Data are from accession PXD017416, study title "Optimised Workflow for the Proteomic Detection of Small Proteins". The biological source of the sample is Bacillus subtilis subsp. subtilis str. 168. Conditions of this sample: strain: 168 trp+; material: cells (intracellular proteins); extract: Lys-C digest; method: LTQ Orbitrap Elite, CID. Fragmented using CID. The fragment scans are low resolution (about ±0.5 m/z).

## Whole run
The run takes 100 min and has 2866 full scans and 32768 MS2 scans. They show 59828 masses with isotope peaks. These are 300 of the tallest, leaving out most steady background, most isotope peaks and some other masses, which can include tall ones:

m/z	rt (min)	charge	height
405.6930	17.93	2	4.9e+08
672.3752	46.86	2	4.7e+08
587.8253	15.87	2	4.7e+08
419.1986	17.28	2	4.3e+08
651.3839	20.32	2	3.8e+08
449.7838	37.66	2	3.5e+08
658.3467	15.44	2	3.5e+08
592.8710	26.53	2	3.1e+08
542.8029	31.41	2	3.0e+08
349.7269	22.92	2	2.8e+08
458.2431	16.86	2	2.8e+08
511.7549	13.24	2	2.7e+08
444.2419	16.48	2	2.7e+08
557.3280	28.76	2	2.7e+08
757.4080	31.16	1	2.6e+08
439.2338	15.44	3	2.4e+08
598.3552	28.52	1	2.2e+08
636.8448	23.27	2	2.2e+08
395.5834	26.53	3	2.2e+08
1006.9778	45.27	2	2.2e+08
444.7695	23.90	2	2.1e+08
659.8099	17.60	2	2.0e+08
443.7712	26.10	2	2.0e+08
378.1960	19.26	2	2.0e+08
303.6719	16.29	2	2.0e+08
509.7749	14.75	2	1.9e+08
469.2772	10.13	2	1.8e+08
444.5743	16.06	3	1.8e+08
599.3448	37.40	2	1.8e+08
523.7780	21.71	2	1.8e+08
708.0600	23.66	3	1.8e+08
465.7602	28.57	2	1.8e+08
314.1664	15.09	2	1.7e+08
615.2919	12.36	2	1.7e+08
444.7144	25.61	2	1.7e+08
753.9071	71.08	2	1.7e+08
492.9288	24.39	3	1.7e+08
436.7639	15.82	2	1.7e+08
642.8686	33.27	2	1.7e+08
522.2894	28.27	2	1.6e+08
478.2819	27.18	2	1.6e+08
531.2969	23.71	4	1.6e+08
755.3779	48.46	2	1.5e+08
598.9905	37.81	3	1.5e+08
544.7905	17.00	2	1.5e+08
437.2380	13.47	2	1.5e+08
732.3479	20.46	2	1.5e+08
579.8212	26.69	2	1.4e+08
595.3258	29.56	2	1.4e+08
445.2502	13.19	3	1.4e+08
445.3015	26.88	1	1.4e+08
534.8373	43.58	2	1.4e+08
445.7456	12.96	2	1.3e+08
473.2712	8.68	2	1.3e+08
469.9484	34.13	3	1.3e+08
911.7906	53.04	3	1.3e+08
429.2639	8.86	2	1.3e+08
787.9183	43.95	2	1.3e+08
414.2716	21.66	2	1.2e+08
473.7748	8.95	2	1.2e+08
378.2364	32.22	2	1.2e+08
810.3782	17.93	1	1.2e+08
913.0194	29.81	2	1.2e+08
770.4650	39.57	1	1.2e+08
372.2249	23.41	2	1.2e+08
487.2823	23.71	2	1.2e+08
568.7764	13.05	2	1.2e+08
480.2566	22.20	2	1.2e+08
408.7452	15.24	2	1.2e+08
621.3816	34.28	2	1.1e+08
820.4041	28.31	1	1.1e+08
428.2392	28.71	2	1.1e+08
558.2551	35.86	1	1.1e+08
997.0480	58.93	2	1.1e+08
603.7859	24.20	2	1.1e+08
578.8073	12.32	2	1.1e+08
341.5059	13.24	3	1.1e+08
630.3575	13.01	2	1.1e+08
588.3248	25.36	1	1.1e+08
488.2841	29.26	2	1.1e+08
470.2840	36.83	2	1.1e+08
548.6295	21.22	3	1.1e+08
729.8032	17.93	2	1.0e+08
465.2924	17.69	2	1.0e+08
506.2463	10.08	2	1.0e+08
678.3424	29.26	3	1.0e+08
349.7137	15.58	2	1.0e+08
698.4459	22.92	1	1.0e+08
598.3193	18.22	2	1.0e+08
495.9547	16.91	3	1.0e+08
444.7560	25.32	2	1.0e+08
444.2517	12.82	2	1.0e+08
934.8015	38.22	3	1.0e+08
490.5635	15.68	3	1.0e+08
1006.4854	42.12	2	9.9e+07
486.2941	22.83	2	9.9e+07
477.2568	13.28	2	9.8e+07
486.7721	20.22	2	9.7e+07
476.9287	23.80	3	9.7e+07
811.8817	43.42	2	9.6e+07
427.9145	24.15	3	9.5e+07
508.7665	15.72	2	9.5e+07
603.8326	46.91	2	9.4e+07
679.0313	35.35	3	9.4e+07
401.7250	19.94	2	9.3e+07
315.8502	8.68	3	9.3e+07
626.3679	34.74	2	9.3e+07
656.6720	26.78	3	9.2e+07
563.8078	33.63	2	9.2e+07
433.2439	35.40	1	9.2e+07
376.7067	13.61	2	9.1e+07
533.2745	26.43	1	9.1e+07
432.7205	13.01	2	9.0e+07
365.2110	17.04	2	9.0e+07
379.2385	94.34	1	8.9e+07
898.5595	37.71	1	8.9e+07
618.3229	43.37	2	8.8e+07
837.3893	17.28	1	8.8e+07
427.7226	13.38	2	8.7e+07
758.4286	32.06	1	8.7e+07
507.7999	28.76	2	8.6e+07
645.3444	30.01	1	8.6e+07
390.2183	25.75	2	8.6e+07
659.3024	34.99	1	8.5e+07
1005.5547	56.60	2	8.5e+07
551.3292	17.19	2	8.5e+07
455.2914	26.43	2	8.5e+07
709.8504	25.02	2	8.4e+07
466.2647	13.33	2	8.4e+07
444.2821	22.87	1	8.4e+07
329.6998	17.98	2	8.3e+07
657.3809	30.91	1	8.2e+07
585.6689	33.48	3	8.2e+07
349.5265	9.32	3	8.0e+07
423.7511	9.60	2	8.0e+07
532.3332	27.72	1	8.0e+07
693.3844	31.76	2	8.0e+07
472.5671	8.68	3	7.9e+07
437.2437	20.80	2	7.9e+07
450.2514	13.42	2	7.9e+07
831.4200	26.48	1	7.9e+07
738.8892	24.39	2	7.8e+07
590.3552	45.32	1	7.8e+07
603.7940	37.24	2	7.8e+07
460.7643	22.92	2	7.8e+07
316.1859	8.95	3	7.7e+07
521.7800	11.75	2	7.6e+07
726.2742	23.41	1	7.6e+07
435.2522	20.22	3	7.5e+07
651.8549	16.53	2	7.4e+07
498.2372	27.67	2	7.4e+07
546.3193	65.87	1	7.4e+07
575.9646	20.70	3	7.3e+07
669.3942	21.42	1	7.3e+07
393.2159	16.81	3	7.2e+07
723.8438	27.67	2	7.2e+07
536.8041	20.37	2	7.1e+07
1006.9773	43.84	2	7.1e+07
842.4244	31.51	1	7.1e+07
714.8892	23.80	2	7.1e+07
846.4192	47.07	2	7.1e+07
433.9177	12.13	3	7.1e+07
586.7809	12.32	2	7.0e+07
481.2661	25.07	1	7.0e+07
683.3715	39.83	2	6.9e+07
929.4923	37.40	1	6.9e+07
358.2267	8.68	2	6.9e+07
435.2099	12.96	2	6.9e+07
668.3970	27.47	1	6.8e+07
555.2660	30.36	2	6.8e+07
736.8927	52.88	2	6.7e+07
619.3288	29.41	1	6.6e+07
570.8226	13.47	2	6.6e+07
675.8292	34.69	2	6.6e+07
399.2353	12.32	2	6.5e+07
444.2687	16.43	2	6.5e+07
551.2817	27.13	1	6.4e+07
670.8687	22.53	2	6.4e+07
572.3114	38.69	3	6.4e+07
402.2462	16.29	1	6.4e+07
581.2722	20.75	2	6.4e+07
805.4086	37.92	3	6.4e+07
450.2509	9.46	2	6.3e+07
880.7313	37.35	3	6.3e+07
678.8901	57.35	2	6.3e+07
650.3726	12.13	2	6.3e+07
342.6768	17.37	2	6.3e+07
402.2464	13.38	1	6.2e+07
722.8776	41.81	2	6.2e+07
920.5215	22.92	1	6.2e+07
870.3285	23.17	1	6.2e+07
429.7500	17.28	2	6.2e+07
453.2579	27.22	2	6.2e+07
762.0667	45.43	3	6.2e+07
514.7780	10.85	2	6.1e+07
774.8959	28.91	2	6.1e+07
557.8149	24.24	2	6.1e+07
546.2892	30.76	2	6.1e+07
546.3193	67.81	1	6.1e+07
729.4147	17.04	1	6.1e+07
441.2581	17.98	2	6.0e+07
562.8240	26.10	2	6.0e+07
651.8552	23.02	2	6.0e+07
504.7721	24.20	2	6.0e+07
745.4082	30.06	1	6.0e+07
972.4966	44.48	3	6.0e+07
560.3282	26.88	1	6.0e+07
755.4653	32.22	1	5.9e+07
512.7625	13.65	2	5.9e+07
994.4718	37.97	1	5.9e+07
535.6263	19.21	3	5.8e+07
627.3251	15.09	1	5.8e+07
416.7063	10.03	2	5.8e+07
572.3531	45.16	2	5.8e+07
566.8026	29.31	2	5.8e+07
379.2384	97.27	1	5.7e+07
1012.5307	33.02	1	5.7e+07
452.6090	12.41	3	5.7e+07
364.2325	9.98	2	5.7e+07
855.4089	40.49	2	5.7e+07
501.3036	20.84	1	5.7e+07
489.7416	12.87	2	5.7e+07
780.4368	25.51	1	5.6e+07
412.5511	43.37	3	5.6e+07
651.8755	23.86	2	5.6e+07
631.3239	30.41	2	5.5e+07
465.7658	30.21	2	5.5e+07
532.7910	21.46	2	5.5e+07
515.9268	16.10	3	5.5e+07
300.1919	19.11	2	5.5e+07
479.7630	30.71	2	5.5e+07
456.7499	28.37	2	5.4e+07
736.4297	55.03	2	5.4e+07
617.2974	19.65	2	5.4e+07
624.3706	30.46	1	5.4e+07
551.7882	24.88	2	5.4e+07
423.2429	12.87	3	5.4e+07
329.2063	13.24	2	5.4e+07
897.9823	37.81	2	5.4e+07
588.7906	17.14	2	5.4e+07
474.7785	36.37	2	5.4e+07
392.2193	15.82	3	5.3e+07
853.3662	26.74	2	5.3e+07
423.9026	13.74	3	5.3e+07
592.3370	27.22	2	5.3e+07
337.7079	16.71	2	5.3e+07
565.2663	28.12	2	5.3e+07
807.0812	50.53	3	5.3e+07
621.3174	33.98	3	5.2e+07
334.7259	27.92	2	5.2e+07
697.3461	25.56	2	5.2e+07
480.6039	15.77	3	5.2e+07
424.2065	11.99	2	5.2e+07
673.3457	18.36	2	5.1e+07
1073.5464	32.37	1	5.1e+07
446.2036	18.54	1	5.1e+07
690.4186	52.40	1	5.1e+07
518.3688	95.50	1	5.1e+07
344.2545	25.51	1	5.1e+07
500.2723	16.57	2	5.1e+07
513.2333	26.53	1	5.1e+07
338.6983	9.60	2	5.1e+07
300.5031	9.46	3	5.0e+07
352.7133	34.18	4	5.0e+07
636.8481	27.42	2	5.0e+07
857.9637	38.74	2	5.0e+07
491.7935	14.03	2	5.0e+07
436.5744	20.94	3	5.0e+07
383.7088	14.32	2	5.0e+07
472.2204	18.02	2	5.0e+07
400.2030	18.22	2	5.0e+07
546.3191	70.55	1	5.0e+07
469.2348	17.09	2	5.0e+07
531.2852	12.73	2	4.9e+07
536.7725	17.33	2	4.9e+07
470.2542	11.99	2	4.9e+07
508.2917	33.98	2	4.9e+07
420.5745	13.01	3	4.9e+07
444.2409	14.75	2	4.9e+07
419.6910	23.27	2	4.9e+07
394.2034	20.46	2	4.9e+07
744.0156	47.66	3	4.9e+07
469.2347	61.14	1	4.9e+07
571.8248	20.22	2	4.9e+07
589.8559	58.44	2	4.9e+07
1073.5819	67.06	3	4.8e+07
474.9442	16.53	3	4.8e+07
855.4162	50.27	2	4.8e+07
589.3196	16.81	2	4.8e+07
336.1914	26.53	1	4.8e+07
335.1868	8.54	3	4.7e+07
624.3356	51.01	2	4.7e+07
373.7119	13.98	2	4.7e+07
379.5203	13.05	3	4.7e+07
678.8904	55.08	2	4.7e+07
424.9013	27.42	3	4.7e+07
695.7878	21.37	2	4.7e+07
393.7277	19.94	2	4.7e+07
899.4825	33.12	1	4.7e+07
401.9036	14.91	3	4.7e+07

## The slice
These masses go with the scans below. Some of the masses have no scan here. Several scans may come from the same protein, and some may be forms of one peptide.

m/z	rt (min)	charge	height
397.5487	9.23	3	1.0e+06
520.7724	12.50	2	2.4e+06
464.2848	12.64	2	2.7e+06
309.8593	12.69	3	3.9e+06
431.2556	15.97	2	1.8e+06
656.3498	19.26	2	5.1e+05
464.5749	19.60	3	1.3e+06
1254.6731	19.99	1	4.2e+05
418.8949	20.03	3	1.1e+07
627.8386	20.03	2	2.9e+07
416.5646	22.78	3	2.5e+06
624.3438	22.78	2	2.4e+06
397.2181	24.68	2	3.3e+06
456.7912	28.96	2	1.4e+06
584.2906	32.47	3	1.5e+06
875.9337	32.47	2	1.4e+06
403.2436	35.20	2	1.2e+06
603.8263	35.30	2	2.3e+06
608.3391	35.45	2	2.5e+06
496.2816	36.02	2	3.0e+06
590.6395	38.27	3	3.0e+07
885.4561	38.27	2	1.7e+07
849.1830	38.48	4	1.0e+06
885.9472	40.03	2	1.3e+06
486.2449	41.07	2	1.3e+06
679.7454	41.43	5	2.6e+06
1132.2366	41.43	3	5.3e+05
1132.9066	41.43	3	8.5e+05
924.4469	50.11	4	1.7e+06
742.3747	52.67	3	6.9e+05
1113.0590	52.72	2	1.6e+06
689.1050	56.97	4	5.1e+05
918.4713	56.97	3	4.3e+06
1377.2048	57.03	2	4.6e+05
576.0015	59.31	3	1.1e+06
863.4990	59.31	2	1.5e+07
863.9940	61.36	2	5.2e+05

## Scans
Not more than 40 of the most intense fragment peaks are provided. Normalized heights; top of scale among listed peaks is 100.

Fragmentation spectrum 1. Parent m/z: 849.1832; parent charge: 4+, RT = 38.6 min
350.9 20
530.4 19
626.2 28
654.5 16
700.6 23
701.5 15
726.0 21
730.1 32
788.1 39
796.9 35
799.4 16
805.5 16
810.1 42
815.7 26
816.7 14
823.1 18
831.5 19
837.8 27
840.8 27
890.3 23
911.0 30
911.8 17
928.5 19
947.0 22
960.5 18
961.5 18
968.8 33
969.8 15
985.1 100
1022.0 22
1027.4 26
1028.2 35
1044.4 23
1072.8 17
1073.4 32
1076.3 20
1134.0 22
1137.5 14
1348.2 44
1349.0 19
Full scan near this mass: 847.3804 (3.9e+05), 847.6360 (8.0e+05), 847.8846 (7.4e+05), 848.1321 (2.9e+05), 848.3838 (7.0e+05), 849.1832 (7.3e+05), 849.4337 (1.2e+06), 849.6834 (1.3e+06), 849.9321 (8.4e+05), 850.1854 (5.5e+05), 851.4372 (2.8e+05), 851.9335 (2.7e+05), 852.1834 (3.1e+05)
Best hit: TGGVQNGITRHEGPAVVFDSQDEALDGIINRK (99%)
Interpreted peaks: 530.4 = y4, 700.6 = y6, 350.9 = y6++, 815.7 = y7, 928.5 = y8, 730.1 = y13++, 1044.4 = y19++, 1072.8 = y20++, 1137.5 = y21++, 1027.4 = y28+++, 654.5 = b13++, 788.1 = b16++, 837.8 = b17++, 968.8 = b19++, 1076.3 = b21++, 1134.0 = b22++, 799.4 = b23+++, 626.2 = b12++ or y5-NH3, 816.7 = y7 M+1

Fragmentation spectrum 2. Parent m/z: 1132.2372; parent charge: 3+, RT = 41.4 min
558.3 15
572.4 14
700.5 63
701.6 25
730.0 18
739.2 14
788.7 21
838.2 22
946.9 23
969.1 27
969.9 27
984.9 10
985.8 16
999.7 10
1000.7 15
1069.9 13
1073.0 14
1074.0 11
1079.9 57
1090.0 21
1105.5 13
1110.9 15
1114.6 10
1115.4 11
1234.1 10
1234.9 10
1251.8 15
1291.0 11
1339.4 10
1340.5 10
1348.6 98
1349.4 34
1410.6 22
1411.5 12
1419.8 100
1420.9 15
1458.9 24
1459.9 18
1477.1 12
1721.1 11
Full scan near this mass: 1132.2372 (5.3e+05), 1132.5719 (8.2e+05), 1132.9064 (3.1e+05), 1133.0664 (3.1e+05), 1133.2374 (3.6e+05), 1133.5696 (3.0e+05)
Best hit: TGGVQN(+0.98)GITRHEGPAVVFDSQDEALDGIINRK (45%) / TGGVQ(+0.98)NGITRHEGPAVVFDSQDEALDGIINRK (5%)
Same sequence; the site is what is uncertain.
Interpreted peaks, assuming the first: 700.5 = y6, 999.7 = y9, 1458.9 = y13, 1721.1 = y15, 1073.0 = y20++, 946.9 = y26+++, 1477.1 = y27++, 1079.9 = y30+++, 558.3 = b6, 985.8 = b10, 1251.8 = b12, 739.2 = b15++, 788.7 = b16++, 838.2 = b17++, 969.1 = b19++, 1234.1 = b24++, 1291.0 = b25++, 1348.6 = b26++, 1110.9 = y10-H2O, 1410.6 = y26-H2O++, 1339.4 = b26-H2O++, 730.0 = y13++ or b15-H2O++, 701.6 = y6 M+1, 1459.9 = y13 M+1

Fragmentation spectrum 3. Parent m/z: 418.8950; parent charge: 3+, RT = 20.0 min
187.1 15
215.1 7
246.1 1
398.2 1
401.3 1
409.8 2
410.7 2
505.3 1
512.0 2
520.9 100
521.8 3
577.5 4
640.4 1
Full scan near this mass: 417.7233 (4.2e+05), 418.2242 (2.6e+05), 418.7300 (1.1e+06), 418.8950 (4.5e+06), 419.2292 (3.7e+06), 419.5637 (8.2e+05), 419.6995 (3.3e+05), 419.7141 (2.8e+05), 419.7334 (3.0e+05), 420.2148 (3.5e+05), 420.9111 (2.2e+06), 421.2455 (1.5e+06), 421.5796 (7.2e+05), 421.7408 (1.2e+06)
Best hit: TLGETIAGHEVK (99%)
Interpreted peaks: 640.4 = y6, 520.9 = y10++, 577.5 = y11++, 215.1 = b2, 187.1 = a2

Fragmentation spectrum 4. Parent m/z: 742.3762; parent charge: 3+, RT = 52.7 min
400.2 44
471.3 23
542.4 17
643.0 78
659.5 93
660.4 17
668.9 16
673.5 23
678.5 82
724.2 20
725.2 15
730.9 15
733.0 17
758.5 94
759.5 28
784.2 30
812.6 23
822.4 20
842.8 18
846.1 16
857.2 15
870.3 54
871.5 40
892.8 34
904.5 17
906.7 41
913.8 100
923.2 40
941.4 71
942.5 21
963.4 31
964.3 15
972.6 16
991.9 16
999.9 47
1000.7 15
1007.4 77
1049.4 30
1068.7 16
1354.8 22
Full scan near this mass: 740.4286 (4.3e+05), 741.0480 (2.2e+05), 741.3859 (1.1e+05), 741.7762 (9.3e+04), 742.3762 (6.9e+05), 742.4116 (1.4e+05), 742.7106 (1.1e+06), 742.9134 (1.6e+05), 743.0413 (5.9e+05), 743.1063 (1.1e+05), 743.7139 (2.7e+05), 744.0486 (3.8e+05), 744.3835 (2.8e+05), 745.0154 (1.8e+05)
Best hit: GGPGMPEMLAPTSQIVGMGLGPK (90%)
Interpreted peaks: 471.3 = y5, 659.5 = y7, 758.5 = y8, 643.0 = y13++, 678.5 = y14++, 913.8 = y18++, 1007.4 = y20++, 400.2 = b5, 870.3 = b9, 941.4 = b10, 1354.8 = b14, 784.2 = b16++, 812.6 = b17++, 906.7 = b19++, 963.4 = b20++, 991.9 = b21++, 904.5 = y18-H2O++, 668.9 = b14-H2O++, 660.4 = y7 M+1, 759.5 = y8 M+1, 942.5 = b10 M+1

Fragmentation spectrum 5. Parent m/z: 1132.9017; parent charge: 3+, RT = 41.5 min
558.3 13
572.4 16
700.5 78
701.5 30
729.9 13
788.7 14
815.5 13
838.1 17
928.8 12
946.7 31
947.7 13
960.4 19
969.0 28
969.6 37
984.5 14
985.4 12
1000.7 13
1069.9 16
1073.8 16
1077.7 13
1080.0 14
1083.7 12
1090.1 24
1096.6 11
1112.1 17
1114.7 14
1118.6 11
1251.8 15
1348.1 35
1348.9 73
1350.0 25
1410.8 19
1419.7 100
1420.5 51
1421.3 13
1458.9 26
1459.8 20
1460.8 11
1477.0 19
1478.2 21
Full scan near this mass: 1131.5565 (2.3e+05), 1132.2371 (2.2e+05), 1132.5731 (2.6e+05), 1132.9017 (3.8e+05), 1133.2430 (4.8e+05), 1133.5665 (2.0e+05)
Best hit: TGGVQN(+0.98)GITRHEGPAVVFDSQDEALDGIINRK at M+2 (75%)
Interpreted peaks: 700.5 = y6, 815.5 = y7, 928.8 = y8, 1458.9 = y13, 1419.7 = y26++, 946.7 = y26+++, 1080.0 = y30+++, 558.3 = b6, 1251.8 = b12, 788.7 = b16++, 838.1 = b17++, 1348.1 = b26++, 960.4 = y17++ or b19-H2O++, 1477.0 = y27++ or b15, 701.5 = y6 M+1, 1459.8 = y13 M+1

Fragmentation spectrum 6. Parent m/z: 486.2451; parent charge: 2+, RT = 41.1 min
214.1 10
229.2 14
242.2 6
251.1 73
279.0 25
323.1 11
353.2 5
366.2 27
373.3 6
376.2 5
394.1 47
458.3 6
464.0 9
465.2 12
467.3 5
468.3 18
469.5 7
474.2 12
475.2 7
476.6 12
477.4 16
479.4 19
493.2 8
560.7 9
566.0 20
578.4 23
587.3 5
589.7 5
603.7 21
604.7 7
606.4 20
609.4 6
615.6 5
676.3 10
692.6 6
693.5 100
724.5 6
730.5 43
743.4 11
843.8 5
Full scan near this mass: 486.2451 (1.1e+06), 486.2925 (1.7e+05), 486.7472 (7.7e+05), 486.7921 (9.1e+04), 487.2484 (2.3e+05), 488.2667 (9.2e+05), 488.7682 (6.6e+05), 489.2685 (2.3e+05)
Best hit: DYDVIHPL (99%)
Interpreted peaks: 229.2 = y2, 366.2 = y3, 479.4 = y4, 578.4 = y5, 693.5 = y6, 279.0 = b2, 394.1 = b3, 493.2 = b4, 606.4 = b5, 743.4 = b6, 376.2 = b3-H2O, 251.1 = a2, 465.2 = a4, 477.4 = precursor-H2O++

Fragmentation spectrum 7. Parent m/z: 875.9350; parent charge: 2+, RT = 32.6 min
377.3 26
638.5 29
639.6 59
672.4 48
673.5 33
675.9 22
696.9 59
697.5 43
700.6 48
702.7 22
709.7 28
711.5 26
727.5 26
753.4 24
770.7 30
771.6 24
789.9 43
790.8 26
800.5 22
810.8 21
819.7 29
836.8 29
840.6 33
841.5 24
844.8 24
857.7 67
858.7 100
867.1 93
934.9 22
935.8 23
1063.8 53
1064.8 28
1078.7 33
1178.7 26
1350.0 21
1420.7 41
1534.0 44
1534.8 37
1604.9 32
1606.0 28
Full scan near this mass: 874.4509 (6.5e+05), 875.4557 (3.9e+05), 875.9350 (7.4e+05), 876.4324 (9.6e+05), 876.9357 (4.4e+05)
Best hit: ATADDVDEAYRAAALAK (99%)
Interpreted peaks: 700.6 = y7, 934.9 = y9, 1063.8 = y10, 1178.7 = y11, 639.6 = y12++, 696.9 = y13++, 840.6 = y16++, 1350.0 = b13, 1420.7 = b14, 1534.0 = b15, 1604.9 = b16, 867.1 = precursor-H2O++, 1064.8 = y10 M+1, 1534.8 = b15 M+1, 1606.0 = b16 M+1

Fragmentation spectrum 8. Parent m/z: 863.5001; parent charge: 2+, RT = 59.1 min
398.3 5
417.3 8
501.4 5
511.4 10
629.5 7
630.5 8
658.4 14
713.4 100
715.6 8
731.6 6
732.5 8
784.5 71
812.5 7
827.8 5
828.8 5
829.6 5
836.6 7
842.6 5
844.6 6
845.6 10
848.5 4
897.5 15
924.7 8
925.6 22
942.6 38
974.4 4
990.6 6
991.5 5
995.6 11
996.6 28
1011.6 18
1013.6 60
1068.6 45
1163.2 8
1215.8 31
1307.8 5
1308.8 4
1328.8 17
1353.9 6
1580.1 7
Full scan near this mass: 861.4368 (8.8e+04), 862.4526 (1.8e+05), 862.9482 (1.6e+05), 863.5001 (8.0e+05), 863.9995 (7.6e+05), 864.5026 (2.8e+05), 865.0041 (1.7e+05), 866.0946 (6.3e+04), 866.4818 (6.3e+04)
Best hit: GGLAVLFGNLAPDGAIIK (99%)
Interpreted peaks: 501.4 = y5, 713.4 = y7, 784.5 = y8, 897.5 = y9, 1011.6 = y10, 1068.6 = y11, 1215.8 = y12, 1328.8 = y13, 398.3 = b5, 511.4 = b6, 658.4 = b7, 715.6 = b8, 829.6 = b9, 942.6 = b10, 1013.6 = b11, 1353.9 = b15, 1580.1 = b17, 812.5 = b9-NH3, 925.6 = b10-NH3, 995.6 = b11-H2O, 996.6 = b11-NH3, 630.5 = a7

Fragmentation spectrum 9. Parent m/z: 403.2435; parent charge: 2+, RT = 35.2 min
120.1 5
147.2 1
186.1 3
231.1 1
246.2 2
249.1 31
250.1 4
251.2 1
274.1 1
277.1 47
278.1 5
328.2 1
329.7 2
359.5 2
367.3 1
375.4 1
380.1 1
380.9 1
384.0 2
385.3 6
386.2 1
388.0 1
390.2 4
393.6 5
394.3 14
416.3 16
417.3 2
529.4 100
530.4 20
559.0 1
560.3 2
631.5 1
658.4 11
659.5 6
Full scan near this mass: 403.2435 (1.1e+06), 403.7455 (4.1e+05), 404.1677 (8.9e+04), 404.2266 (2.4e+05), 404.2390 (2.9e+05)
Best hit: FEIGLVK (99%)
Interpreted peaks: 246.2 = y2, 359.5 = y3, 416.3 = y4, 529.4 = y5, 658.4 = y6, 277.1 = b2, 390.2 = b3, 560.3 = b5, 249.1 = a2, 394.3 = precursor-H2O++, 417.3 = y4 M+1, 530.4 = y5 M+1

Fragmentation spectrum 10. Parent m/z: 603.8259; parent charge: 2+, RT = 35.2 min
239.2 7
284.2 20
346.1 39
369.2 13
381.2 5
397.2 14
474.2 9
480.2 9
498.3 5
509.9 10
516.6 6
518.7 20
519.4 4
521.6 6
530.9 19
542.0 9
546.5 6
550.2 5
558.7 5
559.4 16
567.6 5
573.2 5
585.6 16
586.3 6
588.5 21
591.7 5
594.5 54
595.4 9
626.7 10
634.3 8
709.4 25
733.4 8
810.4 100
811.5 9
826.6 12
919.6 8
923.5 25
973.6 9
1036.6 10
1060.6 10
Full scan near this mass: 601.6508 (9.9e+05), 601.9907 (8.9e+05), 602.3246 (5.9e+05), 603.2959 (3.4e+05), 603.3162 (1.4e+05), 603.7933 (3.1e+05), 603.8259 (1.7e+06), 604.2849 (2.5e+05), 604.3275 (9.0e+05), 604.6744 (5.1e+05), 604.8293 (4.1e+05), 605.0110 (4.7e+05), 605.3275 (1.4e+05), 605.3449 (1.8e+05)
Best hit: VALITDGRFSGA (99%)
Interpreted peaks: 381.2 = y4, 594.5 = y6, 709.4 = y7, 810.4 = y8, 923.5 = y9, 1036.6 = y10, 518.7 = y10++, 284.2 = b3, 498.3 = b5, 826.6 = b8, 973.6 = b9, 1060.6 = b10, 530.9 = b10++, 559.4 = b11++, 346.1 = y7-H2O++, 509.9 = y10-H2O++, 480.2 = b5-H2O, 811.5 = y8 M+1

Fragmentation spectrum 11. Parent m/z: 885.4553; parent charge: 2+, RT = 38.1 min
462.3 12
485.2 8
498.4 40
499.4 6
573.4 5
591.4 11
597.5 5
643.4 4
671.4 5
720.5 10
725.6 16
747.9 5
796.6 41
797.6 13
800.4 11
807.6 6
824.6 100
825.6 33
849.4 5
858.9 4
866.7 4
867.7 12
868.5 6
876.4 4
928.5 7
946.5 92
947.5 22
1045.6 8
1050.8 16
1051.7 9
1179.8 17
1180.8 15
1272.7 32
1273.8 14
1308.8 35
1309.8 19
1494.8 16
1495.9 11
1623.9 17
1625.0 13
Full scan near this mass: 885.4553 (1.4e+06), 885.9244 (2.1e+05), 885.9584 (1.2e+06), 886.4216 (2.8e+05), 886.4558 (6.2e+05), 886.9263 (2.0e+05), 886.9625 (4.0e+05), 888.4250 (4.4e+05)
Best hit: RILDVQVPEEEWEK (99%)
Interpreted peaks: 462.3 = y3, 591.4 = y4, 720.5 = y5, 849.4 = y6, 946.5 = y7, 1045.6 = y8, 1272.7 = y10, 498.4 = b4, 597.5 = b5, 725.6 = b6, 824.6 = b7, 1050.8 = b9, 1179.8 = b10, 1308.8 = b11, 1494.8 = b12, 747.9 = b12++, 1623.9 = b13, 573.4 = y4-H2O, 928.5 = y7-H2O, 796.6 = a7, 876.4 = precursor-H2O++, 499.4 = b4 M+1, 825.6 = b7 M+1, 947.5 = y7 M+1, 1051.7 = b9 M+1, 1180.8 = b10 M+1, 1273.8 = y10 M+1, 1309.8 = b11 M+1, 1495.9 = b12 M+1, 1625.0 = b13 M+1

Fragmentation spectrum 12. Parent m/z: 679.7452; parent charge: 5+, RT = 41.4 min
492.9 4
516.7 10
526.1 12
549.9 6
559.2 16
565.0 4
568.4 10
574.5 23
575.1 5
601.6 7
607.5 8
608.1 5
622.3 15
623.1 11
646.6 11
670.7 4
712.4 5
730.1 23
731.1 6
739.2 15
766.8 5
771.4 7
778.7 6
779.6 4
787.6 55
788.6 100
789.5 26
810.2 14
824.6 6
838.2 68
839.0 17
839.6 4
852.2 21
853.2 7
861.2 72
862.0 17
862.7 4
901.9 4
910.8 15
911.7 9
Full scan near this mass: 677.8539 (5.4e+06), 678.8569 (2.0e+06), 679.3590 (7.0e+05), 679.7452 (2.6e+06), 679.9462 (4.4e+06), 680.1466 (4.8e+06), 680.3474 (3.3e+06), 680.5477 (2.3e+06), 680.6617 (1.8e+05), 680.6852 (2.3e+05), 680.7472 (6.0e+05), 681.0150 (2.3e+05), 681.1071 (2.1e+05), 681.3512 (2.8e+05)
Best hit: TGGVQN(+0.98)GITRHEGPAVVFDSQDEALDGIINRK (55%) / TGGVQ(+0.98)NGITRHEGPAVVFDSQDEALDGIINRK (10%) / TGGVQNGITR(+0.98)HEGPAVVFDSQDEALDGIINRK (5%)
Same sequence; the site is what is uncertain.
Interpreted peaks, assuming the first: 622.3 = y11++, 787.6 = y14++, 910.8 = y16++, 607.5 = y16+++, 788.6 = b16++, 526.1 = b16+++, 838.2 = b17++, 559.2 = b17+++, 730.1 = y13++ or b15-H2O++, 861.2 = y15++ or b25+++

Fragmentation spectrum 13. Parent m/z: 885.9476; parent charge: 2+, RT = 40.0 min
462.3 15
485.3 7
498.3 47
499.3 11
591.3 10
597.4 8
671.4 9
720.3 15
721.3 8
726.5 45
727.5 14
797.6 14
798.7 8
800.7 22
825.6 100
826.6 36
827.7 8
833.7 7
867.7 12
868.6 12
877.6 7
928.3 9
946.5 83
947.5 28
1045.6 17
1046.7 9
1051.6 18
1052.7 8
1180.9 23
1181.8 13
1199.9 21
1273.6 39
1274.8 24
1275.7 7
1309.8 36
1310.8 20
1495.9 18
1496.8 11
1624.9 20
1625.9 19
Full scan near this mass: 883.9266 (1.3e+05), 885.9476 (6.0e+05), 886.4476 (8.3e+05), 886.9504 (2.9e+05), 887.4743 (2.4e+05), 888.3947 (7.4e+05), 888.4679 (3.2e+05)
Compared with scan 11, this peptide measures about 0.98 Da heavier. Recurring here: that scan's b4, b5, y3, y4, y5, y7 and y8.
Best hit: RILDVQ(+0.98)VPEEEWEK (99%)
Interpreted peaks: 462.3 = y3, 591.3 = y4, 720.3 = y5, 946.5 = y7, 1045.6 = y8, 1273.6 = y10, 498.3 = b4, 597.4 = b5, 726.5 = b6, 825.6 = b7, 1051.6 = b9, 1180.9 = b10, 1309.8 = b11, 1495.9 = b12, 1624.9 = b13, 797.6 = a7, 499.3 = b4 M+1, 721.3 = y5 M+1, 727.5 = b6 M+1, 826.6 = b7 M+1, 947.5 = y7 M+1, 1046.7 = y8 M+1, 1052.7 = b9 M+1, 1181.8 = b10 M+1, 1274.8 = y10 M+1, 1310.8 = b11 M+1, 1496.8 = b12 M+1, 1625.9 = b13 M+1

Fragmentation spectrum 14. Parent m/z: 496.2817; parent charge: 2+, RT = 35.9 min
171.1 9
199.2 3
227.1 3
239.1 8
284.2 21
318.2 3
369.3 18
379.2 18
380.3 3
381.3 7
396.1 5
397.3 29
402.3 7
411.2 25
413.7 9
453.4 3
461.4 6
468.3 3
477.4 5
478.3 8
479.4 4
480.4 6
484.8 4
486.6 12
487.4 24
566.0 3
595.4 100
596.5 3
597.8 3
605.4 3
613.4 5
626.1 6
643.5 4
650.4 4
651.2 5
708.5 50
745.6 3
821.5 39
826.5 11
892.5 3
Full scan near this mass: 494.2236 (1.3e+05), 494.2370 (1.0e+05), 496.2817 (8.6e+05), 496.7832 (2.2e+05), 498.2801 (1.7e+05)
Against scan 10, the neutral mass is about 215.09 Da lighter. Recurring here: scan 10's b3 and b8. Moved by the same mass, divided by the ion's charge: that scan's y6 to 379.2 (y3 here), y8 to 595.4 (y5 here), y9 to 708.5 (y6 here), y10 to 821.5 (y7 here), y10++ to 411.2 (y7++ here).
Best hit: VALITDGRF (99%)
Interpreted peaks: 379.2 = y3, 595.4 = y5, 708.5 = y6, 821.5 = y7, 411.2 = y7++, 892.5 = y8, 171.1 = b2, 284.2 = b3, 397.3 = b4, 613.4 = b6, 826.5 = b8, 413.7 = b8++, 480.4 = b5-H2O, 369.3 = a4, 487.4 = precursor-H2O++, 596.5 = y5 M+1

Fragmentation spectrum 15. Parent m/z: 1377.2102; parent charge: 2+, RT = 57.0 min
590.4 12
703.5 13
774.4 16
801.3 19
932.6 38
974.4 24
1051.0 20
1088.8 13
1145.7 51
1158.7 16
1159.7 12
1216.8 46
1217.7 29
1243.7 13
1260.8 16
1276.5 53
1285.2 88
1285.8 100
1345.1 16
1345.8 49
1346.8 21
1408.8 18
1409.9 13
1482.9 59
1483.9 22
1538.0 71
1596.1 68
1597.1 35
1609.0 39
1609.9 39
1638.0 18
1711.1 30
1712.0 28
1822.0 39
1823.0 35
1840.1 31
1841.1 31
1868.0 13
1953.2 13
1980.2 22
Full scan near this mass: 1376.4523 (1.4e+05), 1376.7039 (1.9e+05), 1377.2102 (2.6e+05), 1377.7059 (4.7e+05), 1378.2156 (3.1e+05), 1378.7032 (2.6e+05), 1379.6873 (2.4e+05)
Best hit: LAPASDVFIEDLHEAGGVSAALNELSK (99%)
Interpreted peaks: 590.4 = y5, 703.5 = y6, 932.6 = y9, 1088.8 = y11, 1145.7 = y12, 1216.8 = y13, 1345.8 = y14, 1482.9 = y15, 1596.1 = y16, 1711.1 = y17, 1840.1 = y18, 1953.2 = y19, 1051.0 = y20++, 1285.2 = y25++, 1158.7 = b11, 1408.8 = b13, 1538.0 = b14, 1609.0 = b15, 1822.0 = b18, 1980.2 = b20, 1260.8 = b25++, 1276.5 = y25-H2O++, 1243.7 = a12, 1638.0 = a16, 1159.7 = b11 M+1, 1217.7 = y13 M+1, 1346.8 = y14 M+1, 1409.9 = b13 M+1, 1483.9 = y15 M+1, 1597.1 = y16 M+1, 1609.9 = b15 M+1, 1712.0 = y17 M+1, 1823.0 = b18 M+1, 1841.1 = y18 M+1

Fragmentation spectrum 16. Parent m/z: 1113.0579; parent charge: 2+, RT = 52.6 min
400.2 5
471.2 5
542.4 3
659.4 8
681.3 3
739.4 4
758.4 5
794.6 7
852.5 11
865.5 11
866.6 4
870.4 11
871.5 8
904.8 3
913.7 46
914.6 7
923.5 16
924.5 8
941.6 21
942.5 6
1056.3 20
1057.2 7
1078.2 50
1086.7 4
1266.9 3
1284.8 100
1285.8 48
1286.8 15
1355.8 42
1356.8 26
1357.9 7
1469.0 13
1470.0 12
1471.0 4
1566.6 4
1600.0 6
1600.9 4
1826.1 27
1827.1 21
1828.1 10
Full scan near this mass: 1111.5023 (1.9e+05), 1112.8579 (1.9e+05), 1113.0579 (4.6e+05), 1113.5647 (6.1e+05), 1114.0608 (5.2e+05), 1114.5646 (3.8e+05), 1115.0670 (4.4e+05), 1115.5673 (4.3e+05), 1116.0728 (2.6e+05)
The same neutral mass as scan 4, in a different charge state and at about the same time. Recurring here: scan 4's b5, b9, b10, y5, y7, y8 and y18++.
Best hit: GGPGMPEMLAPTSQIVGMGLGPK (99%)
Interpreted peaks: 471.2 = y5, 659.4 = y7, 758.4 = y8, 1086.7 = y11, 1284.8 = y13, 1355.8 = y14, 1469.0 = y15, 1600.0 = y16, 1826.1 = y18, 913.7 = y18++, 1056.3 = y21++, 400.2 = b5, 870.4 = b9, 941.6 = b10, 1266.9 = y13-H2O, 904.8 = y18-H2O++, 739.4 = b8-H2O, 852.5 = b9-H2O, 923.5 = b10-H2O, 924.5 = b10-H2O M+1, 942.5 = b10 M+1, 1285.8 = y13 M+1, 1356.8 = y14 M+1, 1470.0 = y15 M+1, 1600.9 = y16 M+1, 1827.1 = y18 M+1

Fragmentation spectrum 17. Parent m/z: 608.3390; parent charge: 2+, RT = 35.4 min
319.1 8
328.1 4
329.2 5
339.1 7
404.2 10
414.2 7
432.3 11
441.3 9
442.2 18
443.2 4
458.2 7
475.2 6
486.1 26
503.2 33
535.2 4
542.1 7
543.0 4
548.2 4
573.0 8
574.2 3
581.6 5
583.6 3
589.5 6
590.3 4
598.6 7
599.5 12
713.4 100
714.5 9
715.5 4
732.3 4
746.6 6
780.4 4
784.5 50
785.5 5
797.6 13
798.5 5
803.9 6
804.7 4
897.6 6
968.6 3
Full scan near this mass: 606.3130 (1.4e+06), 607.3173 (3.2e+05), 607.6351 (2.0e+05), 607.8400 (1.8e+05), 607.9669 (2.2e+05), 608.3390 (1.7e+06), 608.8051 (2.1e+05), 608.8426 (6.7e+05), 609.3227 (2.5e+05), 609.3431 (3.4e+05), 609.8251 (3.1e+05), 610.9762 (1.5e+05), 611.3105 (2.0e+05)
Against scan 8, the neutral mass is about 510.32 Da lighter. Shared peaks include scan 8's y7, y8 and y9. Moved by the same mass: scan 8's b9 to 319.1 (b3 here), b10 to 432.3 (b4 here), b11 to 503.2 (b5 here).
Best hit: FGNLAPDGAIIK (85%)
Interpreted peaks: 713.4 = y7, 784.5 = y8, 897.6 = y9, 319.1 = b3, 432.3 = b4, 503.2 = b5, 414.2 = b4-H2O, 404.2 = a4, 475.2 = a5, 599.5 = precursor-H2O++, 714.5 = y7 M+1, 785.5 = y8 M+1

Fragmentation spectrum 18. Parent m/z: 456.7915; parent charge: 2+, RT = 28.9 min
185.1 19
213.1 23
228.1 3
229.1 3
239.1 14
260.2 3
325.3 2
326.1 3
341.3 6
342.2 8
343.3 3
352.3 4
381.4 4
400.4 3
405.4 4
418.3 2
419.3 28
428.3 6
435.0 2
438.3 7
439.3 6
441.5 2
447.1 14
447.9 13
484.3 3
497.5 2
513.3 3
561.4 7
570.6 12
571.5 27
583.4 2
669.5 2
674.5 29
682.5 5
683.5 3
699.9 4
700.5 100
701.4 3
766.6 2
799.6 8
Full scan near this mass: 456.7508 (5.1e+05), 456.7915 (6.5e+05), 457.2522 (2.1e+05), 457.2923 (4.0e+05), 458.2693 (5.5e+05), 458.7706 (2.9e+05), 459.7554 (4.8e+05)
Best hit: IVEPTILK (99%)
Interpreted peaks: 260.2 = y2, 571.5 = y5, 700.5 = y6, 799.6 = y7, 400.4 = y7++, 213.1 = b2, 342.2 = b3, 766.6 = b7, 682.5 = y6-H2O, 185.1 = a2, 447.9 = precursor-H2O++, 701.4 = y6 M+1

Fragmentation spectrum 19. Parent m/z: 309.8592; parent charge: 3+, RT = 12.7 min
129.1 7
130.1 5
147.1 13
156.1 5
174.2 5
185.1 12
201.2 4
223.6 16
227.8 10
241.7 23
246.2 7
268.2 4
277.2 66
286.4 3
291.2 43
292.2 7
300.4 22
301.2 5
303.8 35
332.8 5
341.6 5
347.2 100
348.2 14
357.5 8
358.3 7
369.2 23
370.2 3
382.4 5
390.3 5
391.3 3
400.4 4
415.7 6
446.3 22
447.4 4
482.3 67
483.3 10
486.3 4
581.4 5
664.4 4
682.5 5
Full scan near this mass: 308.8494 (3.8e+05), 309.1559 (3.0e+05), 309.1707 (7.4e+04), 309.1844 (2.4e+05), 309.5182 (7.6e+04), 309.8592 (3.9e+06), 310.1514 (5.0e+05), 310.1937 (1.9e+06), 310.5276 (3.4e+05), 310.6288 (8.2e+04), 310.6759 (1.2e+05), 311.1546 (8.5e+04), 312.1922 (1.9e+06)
Best hit: PRDIVTVK (99%)
Interpreted peaks: 147.1 = y1, 246.2 = y2, 347.2 = y3, 174.2 = y3++, 446.3 = y4, 223.6 = y4++, 415.7 = y7++, 369.2 = b3, 185.1 = b3++, 482.3 = b4, 241.7 = b4++, 581.4 = b5, 291.2 = b5++, 682.5 = b6, 341.6 = b6++, 129.1 = y1-H2O, 664.4 = b6-H2O, 303.8 = precursor-H2O+++, 370.2 = b3 M+1, 447.4 = y4 M+1, 483.3 = b4 M+1

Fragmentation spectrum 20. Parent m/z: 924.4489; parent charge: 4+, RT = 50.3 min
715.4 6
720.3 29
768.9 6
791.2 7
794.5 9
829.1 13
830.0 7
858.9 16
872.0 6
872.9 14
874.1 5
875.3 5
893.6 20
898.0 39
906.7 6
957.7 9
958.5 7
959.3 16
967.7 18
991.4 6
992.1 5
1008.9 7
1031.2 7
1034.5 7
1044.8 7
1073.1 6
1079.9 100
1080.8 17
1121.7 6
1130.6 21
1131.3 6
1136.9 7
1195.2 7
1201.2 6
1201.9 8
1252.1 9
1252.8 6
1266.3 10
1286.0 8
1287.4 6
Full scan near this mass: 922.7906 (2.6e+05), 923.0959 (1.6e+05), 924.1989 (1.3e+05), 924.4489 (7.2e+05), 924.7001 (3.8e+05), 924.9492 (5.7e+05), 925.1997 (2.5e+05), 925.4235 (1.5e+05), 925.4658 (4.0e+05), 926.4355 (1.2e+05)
Best hit: FDSEDEAVDIANETPFGLSGAVHTSNLERGVAFAK at M+1 (25%) / FDSEDEAVDIANETPFGLSGAVHTSN(+0.98)LERGVAFAK (10%)
Interpreted peaks, assuming the first: 715.4 = y13++, 872.9 = y17++, 957.7 = y19++, 1031.2 = y20++, 1079.9 = y21++, 720.3 = y21+++, 1130.6 = y22++, 967.7 = y28+++, 794.5 = b7, 893.6 = b8, 1201.9 = b23++, 875.3 = b8-H2O, 829.1 = y16++ or y24-H2O+++, 1252.1 = b24++ or y24++

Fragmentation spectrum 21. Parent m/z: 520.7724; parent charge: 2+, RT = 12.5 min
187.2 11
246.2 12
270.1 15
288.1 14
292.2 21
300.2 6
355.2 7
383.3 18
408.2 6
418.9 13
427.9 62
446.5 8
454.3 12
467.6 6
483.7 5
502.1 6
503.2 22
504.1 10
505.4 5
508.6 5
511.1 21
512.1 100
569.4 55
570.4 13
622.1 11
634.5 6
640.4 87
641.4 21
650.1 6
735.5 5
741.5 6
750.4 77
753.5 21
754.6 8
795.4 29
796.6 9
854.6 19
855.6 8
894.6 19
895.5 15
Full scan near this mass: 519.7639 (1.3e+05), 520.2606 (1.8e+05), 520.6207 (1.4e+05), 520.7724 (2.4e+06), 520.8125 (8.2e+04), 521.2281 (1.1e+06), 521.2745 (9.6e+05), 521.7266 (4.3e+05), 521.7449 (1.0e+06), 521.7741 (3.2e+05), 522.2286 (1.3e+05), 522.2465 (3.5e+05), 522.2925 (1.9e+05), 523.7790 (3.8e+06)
Best hit: GETIAGHEVK (99%)
Interpreted peaks: 246.2 = y2, 569.4 = y5, 640.4 = y6, 753.5 = y7, 854.6 = y8, 427.9 = y8++, 187.2 = b2, 288.1 = b3, 795.4 = b8, 894.6 = b9, 735.5 = y7-H2O, 418.9 = y8-H2O++, 270.1 = b3-H2O, 383.3 = b4-H2O, 454.3 = b5-H2O, 512.1 = precursor-H2O++, 570.4 = y5 M+1, 641.4 = y6 M+1, 754.6 = y7 M+1, 796.6 = b8 M+1, 855.6 = y8 M+1

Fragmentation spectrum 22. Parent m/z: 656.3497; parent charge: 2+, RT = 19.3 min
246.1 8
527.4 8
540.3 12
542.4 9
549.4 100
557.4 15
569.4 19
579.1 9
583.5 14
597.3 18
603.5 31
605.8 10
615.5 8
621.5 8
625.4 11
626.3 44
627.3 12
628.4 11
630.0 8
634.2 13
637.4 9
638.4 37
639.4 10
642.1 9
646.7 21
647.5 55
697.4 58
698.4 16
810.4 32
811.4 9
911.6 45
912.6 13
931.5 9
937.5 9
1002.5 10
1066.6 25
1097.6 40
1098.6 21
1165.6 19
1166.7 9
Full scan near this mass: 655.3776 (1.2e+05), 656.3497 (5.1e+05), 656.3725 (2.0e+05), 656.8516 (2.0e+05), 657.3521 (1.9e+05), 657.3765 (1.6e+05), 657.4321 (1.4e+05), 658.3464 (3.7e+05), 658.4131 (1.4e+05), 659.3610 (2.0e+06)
Against scan 21, this peptide measures about 271.15 Da heavier. The peaks in common include scan 21's y2. Moved by the same mass: that scan's b8 to 1066.6 (b10 here), b9 to 1165.6 (b11 here), y6 to 911.6 (y8 here).
Best hit: TLGETIAGH(+57.02)EVK (65%) / TLGETIAGHE(+57.02)VK (25%)
Same sequence; the site is what is uncertain.
Interpreted peaks, assuming the first: 246.1 = y2, 569.4 = y4, 626.3 = y5, 697.4 = y6, 810.4 = y7, 911.6 = y8, 1097.6 = y10, 549.4 = y10++, 615.5 = b6, 937.5 = b9, 1066.6 = b10, 1165.6 = b11, 583.5 = b11++, 647.5 = precursor-H2O++, 627.3 = y5 M+1, 698.4 = y6 M+1, 811.4 = y7 M+1, 912.6 = y8 M+1, 1098.6 = y10 M+1, 1166.7 = b11 M+1

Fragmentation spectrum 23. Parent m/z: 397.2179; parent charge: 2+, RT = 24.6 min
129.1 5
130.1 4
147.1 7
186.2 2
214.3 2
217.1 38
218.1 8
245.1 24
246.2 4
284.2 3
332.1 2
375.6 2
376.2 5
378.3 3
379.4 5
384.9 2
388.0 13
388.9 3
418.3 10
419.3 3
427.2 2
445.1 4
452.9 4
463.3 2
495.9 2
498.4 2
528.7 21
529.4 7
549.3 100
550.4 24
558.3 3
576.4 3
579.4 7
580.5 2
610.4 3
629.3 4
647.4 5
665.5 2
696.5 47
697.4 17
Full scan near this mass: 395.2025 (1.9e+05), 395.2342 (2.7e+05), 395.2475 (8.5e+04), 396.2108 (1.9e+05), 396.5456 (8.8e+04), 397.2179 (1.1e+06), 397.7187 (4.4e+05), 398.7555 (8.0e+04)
Best hit: PFMSIAK (99%)
Interpreted peaks: 147.1 = y1, 418.3 = y4, 549.3 = y5, 696.5 = y6, 245.1 = b2, 376.2 = b3, 463.3 = b4, 576.4 = b5, 647.4 = b6, 129.1 = y1-H2O, 445.1 = b4-H2O, 558.3 = b5-H2O, 629.3 = b6-H2O, 217.1 = a2, 388.0 = precursor-H2O++, 419.3 = y4 M+1, 550.4 = y5 M+1, 697.4 = y6 M+1

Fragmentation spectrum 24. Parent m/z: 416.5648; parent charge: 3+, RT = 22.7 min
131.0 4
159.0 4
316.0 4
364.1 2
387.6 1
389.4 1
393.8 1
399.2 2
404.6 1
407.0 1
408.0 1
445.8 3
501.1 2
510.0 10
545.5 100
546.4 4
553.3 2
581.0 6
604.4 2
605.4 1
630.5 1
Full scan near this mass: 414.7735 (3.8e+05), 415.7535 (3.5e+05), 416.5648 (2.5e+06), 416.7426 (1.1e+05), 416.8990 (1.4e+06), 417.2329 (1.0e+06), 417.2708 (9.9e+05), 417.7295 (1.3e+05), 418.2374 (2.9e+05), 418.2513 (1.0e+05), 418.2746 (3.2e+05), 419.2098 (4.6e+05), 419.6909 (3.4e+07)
Best hit: SAAQLMETIRK (99%)
Interpreted peaks: 445.8 = y7++, 510.0 = y8++, 545.5 = y9++, 581.0 = y10++, 159.0 = b2, 131.0 = a2

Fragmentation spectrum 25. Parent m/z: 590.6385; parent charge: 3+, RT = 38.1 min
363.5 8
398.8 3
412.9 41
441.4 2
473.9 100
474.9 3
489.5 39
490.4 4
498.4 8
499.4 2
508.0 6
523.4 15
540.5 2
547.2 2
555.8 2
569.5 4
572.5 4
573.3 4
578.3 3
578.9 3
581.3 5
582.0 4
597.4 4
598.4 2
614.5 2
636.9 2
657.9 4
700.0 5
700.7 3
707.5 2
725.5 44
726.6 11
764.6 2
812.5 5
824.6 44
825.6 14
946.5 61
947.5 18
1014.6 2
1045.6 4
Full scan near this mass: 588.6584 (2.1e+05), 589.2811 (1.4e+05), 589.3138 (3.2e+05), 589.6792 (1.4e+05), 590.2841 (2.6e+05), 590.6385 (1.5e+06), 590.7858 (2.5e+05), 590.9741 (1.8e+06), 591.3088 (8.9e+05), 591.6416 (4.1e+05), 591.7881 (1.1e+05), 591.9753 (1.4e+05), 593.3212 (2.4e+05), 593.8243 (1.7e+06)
Same neutral mass as scan 11, in a different charge state and at about the same time. The peaks in common include that scan's b4, b5, b6, b7, y7 and y8.
Best hit: RILDVQVPEEEWEK (90%)
Interpreted peaks: 946.5 = y7, 473.9 = y7++, 1045.6 = y8, 523.4 = y8++, 636.9 = y10++, 498.4 = b4, 597.4 = b5, 725.5 = b6, 363.5 = b6++, 824.6 = b7, 412.9 = b7++, 812.5 = b13++, 569.5 = a5, 499.4 = b4 M+1, 726.6 = b6 M+1, 825.6 = b7 M+1, 947.5 = y7 M+1

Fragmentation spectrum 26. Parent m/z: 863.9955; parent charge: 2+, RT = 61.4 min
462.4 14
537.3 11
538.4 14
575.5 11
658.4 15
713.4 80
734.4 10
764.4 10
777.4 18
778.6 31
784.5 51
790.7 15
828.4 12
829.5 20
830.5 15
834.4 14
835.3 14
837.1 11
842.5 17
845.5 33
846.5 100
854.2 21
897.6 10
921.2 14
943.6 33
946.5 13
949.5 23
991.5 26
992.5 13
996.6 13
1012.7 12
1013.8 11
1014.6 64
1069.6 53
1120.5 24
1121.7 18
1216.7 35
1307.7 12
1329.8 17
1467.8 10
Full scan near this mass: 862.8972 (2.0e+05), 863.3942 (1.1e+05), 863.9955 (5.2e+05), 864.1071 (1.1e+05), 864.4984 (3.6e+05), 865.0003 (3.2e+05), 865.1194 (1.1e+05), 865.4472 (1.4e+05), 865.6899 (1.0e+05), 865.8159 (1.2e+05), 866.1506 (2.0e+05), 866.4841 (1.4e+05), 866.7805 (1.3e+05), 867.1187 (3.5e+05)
Relative to scan 8, this peptide measures about 0.99 Da heavier. The peaks in common include scan 8's b7, y7, y8 and y9.
Best hit: GGLAVLFGN(+0.98)LAPDGAIIK (99%)
Interpreted peaks: 713.4 = y7, 784.5 = y8, 897.6 = y9, 1012.7 = y10, 1069.6 = y11, 1216.7 = y12, 1329.8 = y13, 658.4 = b7, 830.5 = b9, 943.6 = b10, 1014.6 = b11, 1467.8 = b16, 996.6 = b11-H2O

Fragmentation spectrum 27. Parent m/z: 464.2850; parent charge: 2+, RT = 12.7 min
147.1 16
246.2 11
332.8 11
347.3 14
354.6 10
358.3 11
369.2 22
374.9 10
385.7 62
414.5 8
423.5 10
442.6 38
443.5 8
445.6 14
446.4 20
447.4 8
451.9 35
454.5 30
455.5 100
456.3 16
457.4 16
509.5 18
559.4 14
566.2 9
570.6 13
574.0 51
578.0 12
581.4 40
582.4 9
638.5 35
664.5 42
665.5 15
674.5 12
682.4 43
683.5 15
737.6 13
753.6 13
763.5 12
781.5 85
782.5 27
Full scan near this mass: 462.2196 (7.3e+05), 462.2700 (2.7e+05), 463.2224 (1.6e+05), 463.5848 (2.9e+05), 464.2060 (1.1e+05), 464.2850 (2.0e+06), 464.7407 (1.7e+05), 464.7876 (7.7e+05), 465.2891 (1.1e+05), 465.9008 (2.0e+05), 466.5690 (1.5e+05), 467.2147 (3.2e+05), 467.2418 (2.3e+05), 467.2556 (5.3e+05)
The same neutral mass as scan 19, at another charge and at about the same time. Shared peaks include scan 19's b3, b5, b6, y1, y2, y3 and y4.
Best hit: PRDIVTVK (99%)
Interpreted peaks: 147.1 = y1, 246.2 = y2, 347.3 = y3, 446.4 = y4, 559.4 = y5, 674.5 = y6, 369.2 = b3, 581.4 = b5, 682.4 = b6, 781.5 = b7, 664.5 = b6-H2O, 763.5 = b7-H2O, 455.5 = precursor-H2O++, 447.4 = y4 M+1, 582.4 = b5 M+1, 665.5 = b6-H2O M+1, 683.5 = b6 M+1, 782.5 = b7 M+1

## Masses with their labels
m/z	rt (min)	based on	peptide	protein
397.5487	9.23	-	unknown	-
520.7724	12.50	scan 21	GETIAGHEVK	ilvD
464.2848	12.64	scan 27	PRDIVTVK	ilvD
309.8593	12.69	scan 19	PRDIVTVK	ilvD
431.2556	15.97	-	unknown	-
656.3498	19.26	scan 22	TLGETIAGH(+57.02)EVK (site uncertain)	ilvD
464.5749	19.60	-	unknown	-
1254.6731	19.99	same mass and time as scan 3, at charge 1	TLGETIAGHEVK	ilvD
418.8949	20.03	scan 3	TLGETIAGHEVK	ilvD
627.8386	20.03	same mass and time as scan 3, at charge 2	TLGETIAGHEVK	ilvD
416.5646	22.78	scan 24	SAAQLMETIRK	ilvD
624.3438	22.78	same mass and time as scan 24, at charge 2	SAAQLMETIRK	ilvD
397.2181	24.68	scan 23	PFMSIAK	yfmT
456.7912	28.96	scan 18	IVEPTILK	yfmT
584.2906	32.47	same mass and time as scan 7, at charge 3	ATADDVDEAYRAAALAK	yfmT
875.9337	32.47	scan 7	ATADDVDEAYRAAALAK	yfmT
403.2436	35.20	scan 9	FEIGLVK	yfmT
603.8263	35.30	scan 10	VALITDGRFSGA	ilvD
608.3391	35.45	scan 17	FGNLAPDGAIIK	ilvD
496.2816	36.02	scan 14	VALITDGRF	ilvD
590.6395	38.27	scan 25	RILDVQVPEEEWEK	ilvD
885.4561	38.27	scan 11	RILDVQVPEEEWEK	ilvD
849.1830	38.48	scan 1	TGGVQNGITRHEGPAVVFDSQDEALDGIINRK	ilvD
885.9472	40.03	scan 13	RILDVQ(+0.98)VPEEEWEK	ilvD
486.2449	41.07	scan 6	DYDVIHPL	ilvD
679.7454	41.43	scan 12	TGGVQN(+0.98)GITRHEGPAVVFDSQDEALDGIINRK (uncertain)	ilvD, if the peptide is right
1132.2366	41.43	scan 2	TGGVQN(+0.98)GITRHEGPAVVFDSQDEALDGIINRK (only a guess)	ilvD, if the peptide is right
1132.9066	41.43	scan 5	TGGVQN(+0.98)GITRHEGPAVVFDSQDEALDGIINRK at M+2 (uncertain)	ilvD, if the peptide is right
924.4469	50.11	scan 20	FDSEDEAVDIANETPFGLSGAVHTSNLERGVAFAK at M+1 (only a guess)	yfmT, if the peptide is right
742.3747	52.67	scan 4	GGPGMPEMLAPTSQIVGMGLGPK	ilvD
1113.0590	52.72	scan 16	GGPGMPEMLAPTSQIVGMGLGPK	ilvD
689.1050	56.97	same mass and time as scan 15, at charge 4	LAPASDVFIEDLHEAGGVSAALNELSK	ilvD
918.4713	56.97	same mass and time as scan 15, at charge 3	LAPASDVFIEDLHEAGGVSAALNELSK	ilvD
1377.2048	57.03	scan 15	LAPASDVFIEDLHEAGGVSAALNELSK	ilvD
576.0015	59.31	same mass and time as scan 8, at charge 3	GGLAVLFGNLAPDGAIIK	ilvD
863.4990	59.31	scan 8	GGLAVLFGNLAPDGAIIK	ilvD
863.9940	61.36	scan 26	GGLAVLFGN(+0.98)LAPDGAIIK	ilvD

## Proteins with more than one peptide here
- Scans 1, 3, 4, 6, 8, 10, 11, 13, 14, 15, 16, 17, 19, 21, 22, 24, 25, 26 and 27: 13 peptides of Dihydroxy-acid dehydratase (ilvD, P51785). These scans cover residues 235-245, 249-256, 307-333, 349-368, 376-425, 441-475 and 510-523 of its 558 residues. Scans 2, 5 and 12 may belong here too.
- Scans 7, 9, 18 and 23: 4 peptides of Benzaldehyde dehydrogenase YfmT (yfmT, O06478). These scans cover residues 42-58, 104-110, 362-369 and 373-379 of its 485 residues. Scan 20 may belong here too.